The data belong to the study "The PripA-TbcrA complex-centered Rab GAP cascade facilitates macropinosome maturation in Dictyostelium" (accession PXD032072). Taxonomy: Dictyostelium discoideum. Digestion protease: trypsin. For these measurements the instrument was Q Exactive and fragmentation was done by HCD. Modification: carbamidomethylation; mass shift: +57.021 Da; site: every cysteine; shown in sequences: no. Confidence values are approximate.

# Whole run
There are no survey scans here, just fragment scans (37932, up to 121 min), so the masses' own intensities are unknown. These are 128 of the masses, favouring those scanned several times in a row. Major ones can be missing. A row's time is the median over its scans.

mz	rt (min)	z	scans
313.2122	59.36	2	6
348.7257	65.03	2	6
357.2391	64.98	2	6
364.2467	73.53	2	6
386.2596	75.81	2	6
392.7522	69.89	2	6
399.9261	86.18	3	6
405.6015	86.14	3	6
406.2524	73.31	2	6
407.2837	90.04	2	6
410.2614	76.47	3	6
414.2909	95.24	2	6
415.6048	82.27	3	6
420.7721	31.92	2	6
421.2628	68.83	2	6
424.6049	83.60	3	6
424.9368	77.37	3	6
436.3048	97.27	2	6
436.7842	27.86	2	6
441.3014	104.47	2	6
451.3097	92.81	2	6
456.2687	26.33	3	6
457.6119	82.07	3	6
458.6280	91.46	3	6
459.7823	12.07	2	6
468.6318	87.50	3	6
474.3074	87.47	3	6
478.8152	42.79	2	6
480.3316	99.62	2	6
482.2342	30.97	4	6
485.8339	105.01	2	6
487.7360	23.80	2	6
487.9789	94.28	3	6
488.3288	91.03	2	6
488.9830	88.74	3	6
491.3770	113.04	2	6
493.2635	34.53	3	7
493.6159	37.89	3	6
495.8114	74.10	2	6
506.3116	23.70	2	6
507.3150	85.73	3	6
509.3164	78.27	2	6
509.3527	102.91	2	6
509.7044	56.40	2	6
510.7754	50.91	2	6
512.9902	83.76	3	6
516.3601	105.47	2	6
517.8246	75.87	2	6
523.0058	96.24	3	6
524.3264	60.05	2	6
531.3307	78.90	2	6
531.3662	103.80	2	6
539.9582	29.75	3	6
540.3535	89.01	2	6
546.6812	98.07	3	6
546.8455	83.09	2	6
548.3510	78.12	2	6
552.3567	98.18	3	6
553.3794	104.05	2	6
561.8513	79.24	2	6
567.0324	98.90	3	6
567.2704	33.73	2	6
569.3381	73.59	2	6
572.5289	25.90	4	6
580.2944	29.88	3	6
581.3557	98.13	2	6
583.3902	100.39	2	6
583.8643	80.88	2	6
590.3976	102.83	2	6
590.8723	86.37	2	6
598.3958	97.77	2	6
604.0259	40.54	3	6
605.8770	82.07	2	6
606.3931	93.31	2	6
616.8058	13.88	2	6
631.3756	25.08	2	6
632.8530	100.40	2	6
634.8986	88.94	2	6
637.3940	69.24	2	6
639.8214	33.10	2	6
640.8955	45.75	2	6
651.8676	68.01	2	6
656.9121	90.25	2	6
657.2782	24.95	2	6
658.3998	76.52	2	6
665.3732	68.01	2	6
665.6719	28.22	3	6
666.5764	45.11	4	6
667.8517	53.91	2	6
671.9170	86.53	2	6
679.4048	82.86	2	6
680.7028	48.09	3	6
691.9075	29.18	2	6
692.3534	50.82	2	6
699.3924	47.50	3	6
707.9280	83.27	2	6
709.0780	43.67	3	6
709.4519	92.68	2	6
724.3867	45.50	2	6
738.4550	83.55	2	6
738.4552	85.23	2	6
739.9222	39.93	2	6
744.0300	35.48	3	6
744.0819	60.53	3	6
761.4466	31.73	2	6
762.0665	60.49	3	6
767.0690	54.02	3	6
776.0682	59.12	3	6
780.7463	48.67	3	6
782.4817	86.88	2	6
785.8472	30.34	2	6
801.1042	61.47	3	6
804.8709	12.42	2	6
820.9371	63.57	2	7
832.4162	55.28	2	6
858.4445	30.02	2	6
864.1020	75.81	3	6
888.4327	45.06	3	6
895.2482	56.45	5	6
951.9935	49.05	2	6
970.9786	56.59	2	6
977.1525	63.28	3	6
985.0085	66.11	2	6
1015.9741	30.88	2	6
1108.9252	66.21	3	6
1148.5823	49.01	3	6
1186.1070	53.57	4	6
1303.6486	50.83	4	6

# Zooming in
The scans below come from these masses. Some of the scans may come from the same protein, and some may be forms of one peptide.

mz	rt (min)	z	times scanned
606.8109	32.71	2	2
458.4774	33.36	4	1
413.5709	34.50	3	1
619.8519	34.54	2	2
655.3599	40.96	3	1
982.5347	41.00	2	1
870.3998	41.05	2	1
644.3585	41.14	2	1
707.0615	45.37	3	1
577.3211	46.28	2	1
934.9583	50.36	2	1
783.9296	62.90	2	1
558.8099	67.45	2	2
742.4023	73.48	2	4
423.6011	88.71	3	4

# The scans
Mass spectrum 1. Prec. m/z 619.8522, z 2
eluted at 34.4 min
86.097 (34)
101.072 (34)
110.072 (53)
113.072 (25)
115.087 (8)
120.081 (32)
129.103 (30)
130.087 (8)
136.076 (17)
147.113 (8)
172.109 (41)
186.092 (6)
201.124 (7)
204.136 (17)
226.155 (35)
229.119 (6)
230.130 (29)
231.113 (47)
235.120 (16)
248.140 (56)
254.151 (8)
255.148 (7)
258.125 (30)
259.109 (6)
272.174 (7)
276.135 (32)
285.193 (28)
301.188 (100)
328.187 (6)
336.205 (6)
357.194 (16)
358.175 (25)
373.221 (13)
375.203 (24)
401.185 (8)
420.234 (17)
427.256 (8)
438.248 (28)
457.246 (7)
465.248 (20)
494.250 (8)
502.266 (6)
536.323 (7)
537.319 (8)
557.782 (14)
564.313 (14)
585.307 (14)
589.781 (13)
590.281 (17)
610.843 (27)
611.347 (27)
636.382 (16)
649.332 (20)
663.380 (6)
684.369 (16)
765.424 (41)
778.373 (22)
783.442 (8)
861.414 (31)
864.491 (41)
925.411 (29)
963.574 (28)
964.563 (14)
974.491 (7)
Candidate peptides:
  QFVVEVVHPGK [99%]
Source protein: Small ribosomal subunit protein eS24 (rps24, Q75K27)
Peaks accounted for: 101.072 -> a1, 110.072 -> imm(H), 120.081 -> imm(F), 129.103 -> y1-H2O, 130.087 -> y1-NH3, 147.113 -> y1, 201.124 -> int VE-CO, 204.136 -> y2, 229.119 -> int VE, 235.120 -> int HP, 248.140 -> a2, 258.125 -> b2-H2O, 259.109 -> b2-NH3, 276.135 -> b2, 301.188 -> y3, 328.187 -> int VVE, 336.205 -> int VVH, 357.194 -> b3-H2O, 358.175 -> b3-NH3, 375.203 -> b3, 420.234 -> y4-H2O, 427.256 -> int VVEV, 438.248 -> y4, 457.246 -> b4-NH3, 465.248 -> int EVVH, 537.319 -> y5, 585.307 -> b5-H2O, 610.843 -> p-H2O²⁺, 611.347 -> p-NH3²⁺, 636.382 -> y6, 684.369 -> b6-H2O, 765.424 -> y7, 783.442 -> b7-H2O, 864.491 -> y8, 963.574 -> y9

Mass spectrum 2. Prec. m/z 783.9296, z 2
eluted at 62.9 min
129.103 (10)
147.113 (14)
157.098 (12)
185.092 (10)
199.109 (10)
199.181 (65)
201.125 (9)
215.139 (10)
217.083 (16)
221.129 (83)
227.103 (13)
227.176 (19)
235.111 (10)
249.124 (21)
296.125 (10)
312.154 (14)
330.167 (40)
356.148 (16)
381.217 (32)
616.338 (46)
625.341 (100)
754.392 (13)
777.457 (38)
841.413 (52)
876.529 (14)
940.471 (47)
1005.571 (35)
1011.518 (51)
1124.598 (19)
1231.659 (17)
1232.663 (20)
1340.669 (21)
Candidate peptides:
  ILSELAVSEPFSFK [99%]
Source protein: 50S ribosomal protein L20 (DDB_G0273295, Q556W7)
Peaks accounted for: 129.103 -> y1-H2O, 147.113 -> y1, 199.109 -> int EP-CO, 199.181 -> a2, 201.125 -> int LS, 217.083 -> int SE, 227.103 -> int EP, 227.176 -> b2, 235.111 -> int FS, 312.154 -> int LSE-H2O, 330.167 -> int LSE, 381.217 -> y3, 625.341 -> y5, 754.392 -> y6, 841.413 -> y7, 940.471 -> y8, 1011.518 -> y9, 1124.598 -> y10, 1340.669 -> y12
Further peaks fit a co-eluting peptide: TFSPEEVSSMVLLK, charge 2, m/z 783.92; its peaks: 249.124 -> b2, 777.457 -> y7, 876.529 -> y8, 1005.571 -> y9, 1231.659 -> y11

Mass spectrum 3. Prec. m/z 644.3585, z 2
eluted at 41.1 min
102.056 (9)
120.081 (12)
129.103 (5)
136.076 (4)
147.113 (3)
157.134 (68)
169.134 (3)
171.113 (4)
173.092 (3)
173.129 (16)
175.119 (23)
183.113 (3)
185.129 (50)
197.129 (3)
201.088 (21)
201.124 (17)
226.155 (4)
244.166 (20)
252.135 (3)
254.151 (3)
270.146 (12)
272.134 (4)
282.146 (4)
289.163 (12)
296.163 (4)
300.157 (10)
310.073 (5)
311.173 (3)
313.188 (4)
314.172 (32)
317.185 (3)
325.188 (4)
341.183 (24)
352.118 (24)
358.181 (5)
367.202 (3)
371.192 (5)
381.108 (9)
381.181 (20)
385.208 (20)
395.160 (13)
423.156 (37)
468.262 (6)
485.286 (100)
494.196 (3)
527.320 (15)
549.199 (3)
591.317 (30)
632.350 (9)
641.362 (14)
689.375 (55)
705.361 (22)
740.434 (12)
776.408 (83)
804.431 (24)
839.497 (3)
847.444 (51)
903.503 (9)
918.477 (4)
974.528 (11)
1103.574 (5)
Candidate peptides:
  ALEAVVNPIM(+15.99)SK [99%]
Source protein: Heat shock cognate 70 kDa protein 1 (hspB, P36415)
Peaks accounted for: 102.056 -> imm(E), 129.103 -> y1-H2O, 147.113 -> y1, 157.134 -> a2, 185.129 -> b2, 282.146 -> int EAV-H2O, 296.163 -> b3-H2O, 300.157 -> int EAV, 311.173 -> int VNP, 313.188 -> int VVN, 314.172 -> b3, 317.185 -> y3-CH4SO, 325.188 -> int NPI, 358.181 -> int PIM(+15.99), 367.202 -> b4-H2O, 381.181 -> y3, 385.208 -> b4, 527.320 -> y5-CH4SO, 591.317 -> y5, 641.362 -> y6-CH4SO, 705.361 -> y6, 740.434 -> y7-CH4SO, 804.431 -> y7, 839.497 -> y8-CH4SO, 903.503 -> y8, 974.528 -> y9, 1103.574 -> y10

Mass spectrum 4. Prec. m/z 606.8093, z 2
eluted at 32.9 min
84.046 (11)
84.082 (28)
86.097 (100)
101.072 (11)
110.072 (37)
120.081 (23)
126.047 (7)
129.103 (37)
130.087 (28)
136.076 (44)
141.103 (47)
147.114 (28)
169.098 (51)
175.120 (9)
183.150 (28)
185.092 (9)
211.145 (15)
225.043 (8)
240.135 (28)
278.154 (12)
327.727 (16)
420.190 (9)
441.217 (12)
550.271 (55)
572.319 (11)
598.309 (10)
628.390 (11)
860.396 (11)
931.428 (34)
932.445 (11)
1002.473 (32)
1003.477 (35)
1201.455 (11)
Candidate peptides: no reliable match

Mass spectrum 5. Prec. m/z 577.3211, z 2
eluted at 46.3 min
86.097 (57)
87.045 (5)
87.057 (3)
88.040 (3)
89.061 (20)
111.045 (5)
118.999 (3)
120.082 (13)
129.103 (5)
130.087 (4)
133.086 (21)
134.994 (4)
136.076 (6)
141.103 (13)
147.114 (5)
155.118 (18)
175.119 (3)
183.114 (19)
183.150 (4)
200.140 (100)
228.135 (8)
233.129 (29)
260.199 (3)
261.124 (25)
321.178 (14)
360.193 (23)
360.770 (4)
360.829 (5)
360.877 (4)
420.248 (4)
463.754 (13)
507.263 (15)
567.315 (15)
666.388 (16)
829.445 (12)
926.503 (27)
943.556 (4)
Candidate peptides:
  NIPYVFVSSK [99%]
Source protein: NHP2-like protein 1 homolog (DDB_G0282243, Q54ST0)
Peaks accounted for: 86.097 -> imm(L/I), 87.057 -> a1, 120.082 -> imm(F), 129.103 -> y1-H2O, 130.087 -> y1-NH3, 136.076 -> imm(Y), 147.114 -> y1, 200.140 -> a2, 228.135 -> b2, 233.129 -> int PY-CO, 261.124 -> int PY, 321.178 -> y3, 360.193 -> int PYV, 420.248 -> y4, 463.754 -> y8²⁺, 507.263 -> int PYVF, 567.315 -> y5, 666.388 -> y6, 829.445 -> y7, 926.503 -> y8

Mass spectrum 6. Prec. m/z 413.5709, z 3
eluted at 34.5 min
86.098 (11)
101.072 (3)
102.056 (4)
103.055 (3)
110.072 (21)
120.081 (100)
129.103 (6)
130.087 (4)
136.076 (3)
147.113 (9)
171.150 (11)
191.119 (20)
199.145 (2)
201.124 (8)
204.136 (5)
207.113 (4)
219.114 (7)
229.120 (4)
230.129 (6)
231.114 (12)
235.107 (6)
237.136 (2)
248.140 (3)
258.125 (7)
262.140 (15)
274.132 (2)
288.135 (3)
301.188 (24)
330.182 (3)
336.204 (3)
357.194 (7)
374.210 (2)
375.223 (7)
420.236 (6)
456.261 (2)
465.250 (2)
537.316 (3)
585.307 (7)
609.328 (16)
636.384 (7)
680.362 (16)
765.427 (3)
Same neutral mass as scan 1, at another charge and at about the same time. The peaks in common include scan 1's y1, y2, y3, y5, y6 and y7.
Candidate peptides:
  QFVVEVVHPGK [99%]
Source protein: Small ribosomal subunit protein eS24 (rps24, Q75K27)
Peaks accounted for: 101.072 -> a1, 102.056 -> imm(E), 110.072 -> imm(H), 120.081 -> imm(F), 129.103 -> y1-H2O, 130.087 -> y1-NH3, 147.113 -> y1, 171.150 -> int VV-CO, 199.145 -> int VV, 201.124 -> int VE-CO, 204.136 -> y2, 229.120 -> int VE, 237.136 -> int VH, 248.140 -> a2, 258.125 -> b2-H2O, 301.188 -> y3, 336.204 -> int VVH, 357.194 -> b3-H2O, 374.210 -> y7-H2O²⁺, 420.236 -> y4-H2O, 456.261 -> b4-H2O, 465.250 -> int EVVH, 537.316 -> y5, 585.307 -> b5-H2O, 636.384 -> y6, 765.427 -> y7

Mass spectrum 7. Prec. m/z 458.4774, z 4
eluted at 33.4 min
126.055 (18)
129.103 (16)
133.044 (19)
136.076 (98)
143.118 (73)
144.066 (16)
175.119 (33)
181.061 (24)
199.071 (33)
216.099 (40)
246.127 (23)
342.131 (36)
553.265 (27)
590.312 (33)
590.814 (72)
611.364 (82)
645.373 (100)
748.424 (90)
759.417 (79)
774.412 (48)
Candidate peptides:
  SQYCISCAIHSHIVR [90%]
Source protein: Small ribosomal subunit protein eS26 (rps26, Q54TL8)
Peaks accounted for: 133.044 -> imm(C(cam)), 136.076 -> imm(Y), 175.119 -> y1, 199.071 -> b2-NH3, 216.099 -> b2, 590.312 -> y10²⁺, 611.364 -> y5, 748.424 -> y6

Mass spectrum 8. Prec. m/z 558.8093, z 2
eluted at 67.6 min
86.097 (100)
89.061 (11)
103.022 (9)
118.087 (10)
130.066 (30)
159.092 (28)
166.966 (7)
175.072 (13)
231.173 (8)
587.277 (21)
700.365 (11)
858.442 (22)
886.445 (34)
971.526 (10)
Candidate peptides:
  DSLDRLWIV [99%]
Source protein: NHP2-like protein 1 homolog (DDB_G0282243, Q54ST0)
Peaks accounted for: 86.097 -> imm(L/I), 118.087 -> y1, 159.092 -> imm(W), 175.072 -> a2, 231.173 -> y2, 587.277 -> b5, 700.365 -> b6, 886.445 -> b7

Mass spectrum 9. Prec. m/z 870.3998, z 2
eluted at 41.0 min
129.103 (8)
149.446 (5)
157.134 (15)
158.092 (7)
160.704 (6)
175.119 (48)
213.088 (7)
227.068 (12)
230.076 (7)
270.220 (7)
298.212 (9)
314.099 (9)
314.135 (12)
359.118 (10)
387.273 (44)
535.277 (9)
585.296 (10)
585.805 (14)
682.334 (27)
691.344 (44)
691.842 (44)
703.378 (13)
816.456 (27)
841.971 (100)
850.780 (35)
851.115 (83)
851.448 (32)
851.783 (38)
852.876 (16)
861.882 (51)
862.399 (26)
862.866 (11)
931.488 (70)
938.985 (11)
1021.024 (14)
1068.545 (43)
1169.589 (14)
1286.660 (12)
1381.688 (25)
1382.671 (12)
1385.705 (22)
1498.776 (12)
Candidate peptides:
  (+42.01)-SDNPDTHDLNSDVLR [99%]
Source protein: Elongin-C (tceb1, Q54Q05)
Peaks accounted for: 158.092 -> y1-NH3, 175.119 -> y1, 213.088 -> int PD, 227.068 -> b2-H2O, 230.076 -> int DN, 314.135 -> int PDT, 359.118 -> b3, 387.273 -> y3, 585.296 -> y10²⁺, 682.334 -> y12-H2O²⁺, 691.344 -> y12²⁺, 691.842 -> y12²⁺ M+1, 703.378 -> y6, 816.456 -> y7, 861.882 -> p-NH3²⁺, 931.488 -> y8, 1068.545 -> y9, 1169.589 -> y10, 1381.688 -> y12

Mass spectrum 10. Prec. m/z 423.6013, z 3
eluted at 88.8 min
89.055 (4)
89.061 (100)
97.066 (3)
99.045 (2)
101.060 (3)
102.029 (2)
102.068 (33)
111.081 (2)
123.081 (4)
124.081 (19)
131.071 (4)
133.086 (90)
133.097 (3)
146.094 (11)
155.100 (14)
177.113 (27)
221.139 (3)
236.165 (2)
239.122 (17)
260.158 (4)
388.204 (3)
Candidate peptides: unassigned

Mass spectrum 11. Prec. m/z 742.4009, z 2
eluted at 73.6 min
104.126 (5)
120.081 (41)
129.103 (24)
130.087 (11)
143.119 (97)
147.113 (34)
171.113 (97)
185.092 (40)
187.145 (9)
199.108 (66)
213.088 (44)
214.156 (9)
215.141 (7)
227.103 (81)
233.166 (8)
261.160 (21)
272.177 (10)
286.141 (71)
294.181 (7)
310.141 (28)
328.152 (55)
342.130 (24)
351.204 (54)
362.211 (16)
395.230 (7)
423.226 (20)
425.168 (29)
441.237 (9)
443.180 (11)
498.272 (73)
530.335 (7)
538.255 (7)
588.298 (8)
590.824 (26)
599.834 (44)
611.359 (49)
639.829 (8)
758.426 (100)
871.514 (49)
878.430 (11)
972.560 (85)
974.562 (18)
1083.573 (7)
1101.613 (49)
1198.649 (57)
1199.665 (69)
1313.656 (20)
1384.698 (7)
Candidate peptides:
  VADPETIFLFGFK [99%]
Source protein: Small ribosomal subunit protein eS24 (rps24, Q75K27)
Peaks accounted for: 120.081 -> imm(F), 129.103 -> y1-H2O, 130.087 -> y1-NH3, 143.119 -> a2, 147.113 -> y1, 171.113 -> b2, 185.092 -> int DP-CO, 187.145 -> int TI-CO, 199.108 -> int PE-CO, 213.088 -> int DP, 215.141 -> int TI, 227.103 -> int PE, 233.166 -> int IF-CO, 261.160 -> int IF, 286.141 -> b3, 294.181 -> y2, 310.141 -> int PET-H2O, 328.152 -> int PET, 342.130 -> int DPE, 351.204 -> y3, 362.211 -> int TIF, 441.237 -> int PETI, 443.180 -> int DPET, 498.272 -> y4, 590.824 -> y10-H2O²⁺, 599.834 -> y10²⁺, 611.359 -> y5, 758.426 -> y6, 871.514 -> y7, 972.560 -> y8, 1083.573 -> y9-H2O, 1101.613 -> y9, 1198.649 -> y10, 1384.698 -> y12

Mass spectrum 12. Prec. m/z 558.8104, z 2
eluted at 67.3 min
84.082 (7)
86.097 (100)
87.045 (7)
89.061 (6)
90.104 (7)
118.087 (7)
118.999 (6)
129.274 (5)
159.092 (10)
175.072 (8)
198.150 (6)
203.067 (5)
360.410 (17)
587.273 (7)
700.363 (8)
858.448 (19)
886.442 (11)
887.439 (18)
The same precursor as scan 8 and at about the same time. The peaks in common include that scan's b5, b6, b7 and y1.
Candidate peptides:
  DSLDRLWIV [99%]
Source protein: NHP2-like protein 1 homolog (DDB_G0282243, Q54ST0)
Peaks accounted for: 86.097 -> imm(L/I), 118.087 -> y1, 159.092 -> imm(W), 175.072 -> a2, 203.067 -> b2, 587.273 -> b5, 700.363 -> b6, 858.448 -> a7, 886.442 -> b7

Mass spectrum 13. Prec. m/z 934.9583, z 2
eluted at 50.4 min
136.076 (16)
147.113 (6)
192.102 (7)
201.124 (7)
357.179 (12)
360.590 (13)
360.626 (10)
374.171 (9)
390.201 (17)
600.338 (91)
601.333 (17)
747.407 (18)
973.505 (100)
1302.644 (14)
Candidate peptides:
  YTNSTTDLPEFPINEK [90%]
Source protein: Elongin-C (tceb1, Q54Q05)
Peaks accounted for: 136.076 -> imm(Y), 147.113 -> y1, 357.179 -> int INE, 374.171 -> int PEF, 390.201 -> y3, 600.338 -> y5, 747.407 -> y6, 973.505 -> y8

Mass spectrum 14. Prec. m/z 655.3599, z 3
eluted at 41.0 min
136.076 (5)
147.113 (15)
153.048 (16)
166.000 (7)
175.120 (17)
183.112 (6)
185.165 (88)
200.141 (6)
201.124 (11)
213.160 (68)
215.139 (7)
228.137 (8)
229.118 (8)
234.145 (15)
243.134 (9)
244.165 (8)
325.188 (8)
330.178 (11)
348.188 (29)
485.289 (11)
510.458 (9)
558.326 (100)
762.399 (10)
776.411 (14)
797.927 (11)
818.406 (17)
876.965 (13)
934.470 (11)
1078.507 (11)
Candidate peptides:
  VLVENLNGSEHTIPINSK [90%]
Source protein: Ribosomal protein/NADH dehydrogenase domain-containing protein (DDB_G0292604, Q54D02)
Peaks accounted for: 147.113 -> y1, 185.165 -> a2, 200.141 -> int NL-CO, 201.124 -> int VE-CO, 213.160 -> b2, 215.139 -> int TI, 228.137 -> int NL, 229.118 -> int VE, 234.145 -> y2, 325.188 -> int PIN, 330.178 -> y3-H2O, 348.188 -> y3, 558.326 -> y5, 762.399 -> y14²⁺, 818.406 -> y15-NH3²⁺

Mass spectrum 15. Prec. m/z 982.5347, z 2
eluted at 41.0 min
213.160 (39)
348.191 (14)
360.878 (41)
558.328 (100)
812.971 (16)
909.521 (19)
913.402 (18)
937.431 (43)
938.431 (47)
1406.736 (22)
The same neutral mass as scan 14, in a different charge state and at about the same time. The peaks in common include scan 14's b2, y3 and y5.
Candidate peptides:
  VLVENLNGSEHTIPINSK [60%]
Source protein: Ribosomal protein/NADH dehydrogenase domain-containing protein (DDB_G0292604, Q54D02), if the peptide is right
Peaks accounted for: 213.160 -> b2, 348.191 -> y3, 558.328 -> y5, 909.521 -> y8, 1406.736 -> b13

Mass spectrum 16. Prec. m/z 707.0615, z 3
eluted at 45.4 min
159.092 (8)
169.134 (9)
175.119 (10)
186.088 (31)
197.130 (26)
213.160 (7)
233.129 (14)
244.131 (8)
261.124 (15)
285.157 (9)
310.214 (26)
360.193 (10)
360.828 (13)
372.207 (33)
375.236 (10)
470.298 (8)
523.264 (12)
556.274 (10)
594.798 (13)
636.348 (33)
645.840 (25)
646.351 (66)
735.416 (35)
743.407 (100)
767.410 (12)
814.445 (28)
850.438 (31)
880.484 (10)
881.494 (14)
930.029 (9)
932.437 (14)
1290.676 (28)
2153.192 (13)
Candidate peptides:
  YPVIIKDPTNKDVISNFR [99%]
Source protein: NADH-ubiquinone oxidoreductase 21kDa subunit N-terminal domain-containing protein (DDB_G0270438, Q55BM7)
Peaks accounted for: 175.119 -> y1, 233.129 -> a2, 261.124 -> b2, 310.214 -> int PVI, 360.193 -> b3, 470.298 -> int IIKD, 523.264 -> y4, 556.274 -> int PTNKD, 636.348 -> y5, 645.840 -> y11²⁺, 735.416 -> y6, 767.410 -> y13²⁺, 850.438 -> y7, 880.484 -> y15²⁺, 930.029 -> y16²⁺, 1290.676 -> y11

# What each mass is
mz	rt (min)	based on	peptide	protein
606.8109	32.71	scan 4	unassigned	-
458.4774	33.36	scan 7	SQYCISCAIHSHIVR	rps26
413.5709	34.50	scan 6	QFVVEVVHPGK	rps24
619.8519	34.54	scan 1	QFVVEVVHPGK	rps24
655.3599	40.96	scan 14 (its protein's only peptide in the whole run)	VLVENLNGSEHTIPINSK	Ribosomal protein/NADH dehydrogenase domain-containing protein (Q54D02) (rests on one peptide)
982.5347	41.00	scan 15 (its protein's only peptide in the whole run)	VLVENLNGSEHTIPINSK (uncertain)	Ribosomal protein/NADH dehydrogenase domain-containing protein (Q54D02), if the peptide is right (rests on one peptide)
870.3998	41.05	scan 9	(+42.01)-SDNPDTHDLNSDVLR	tceb1
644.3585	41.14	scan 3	ALEAVVNPIM(+15.99)SK	hspB
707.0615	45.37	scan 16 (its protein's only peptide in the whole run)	YPVIIKDPTNKDVISNFR	NADH-ubiquinone oxidoreductase 21kDa subunit N-terminal domain-containing protein (Q55BM7) (rests on one peptide)
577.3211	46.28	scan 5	NIPYVFVSSK	DDB_G0282243
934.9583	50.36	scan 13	YTNSTTDLPEFPINEK	tceb1
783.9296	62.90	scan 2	ILSELAVSEPFSFK	50S ribosomal protein L20 (Q556W7)
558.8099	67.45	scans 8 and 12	DSLDRLWIV	DDB_G0282243
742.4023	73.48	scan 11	VADPETIFLFGFK	rps24
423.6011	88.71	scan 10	probably a PEG-type polymer or detergent, one of a series 44.026 Da apart in neutral mass	-

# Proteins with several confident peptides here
- Scans 1, 6 and 11: 2 peptides of Small ribosomal subunit protein eS24 (rps24, Q75K27). These scans cover residues 23-33 and 51-63 of its 126 residues.
- Scans 5, 8 and 12: 2 peptides of NHP2-like protein 1 homolog (DDB_G0282243, Q54ST0). These scans cover residues 77-86 and 121-129 of its 129 residues.
- Scans 9 and 13: 2 peptides of Elongin-C (tceb1, Q54Q05). These scans cover residues 2-16 and 80-95 of its 109 residues.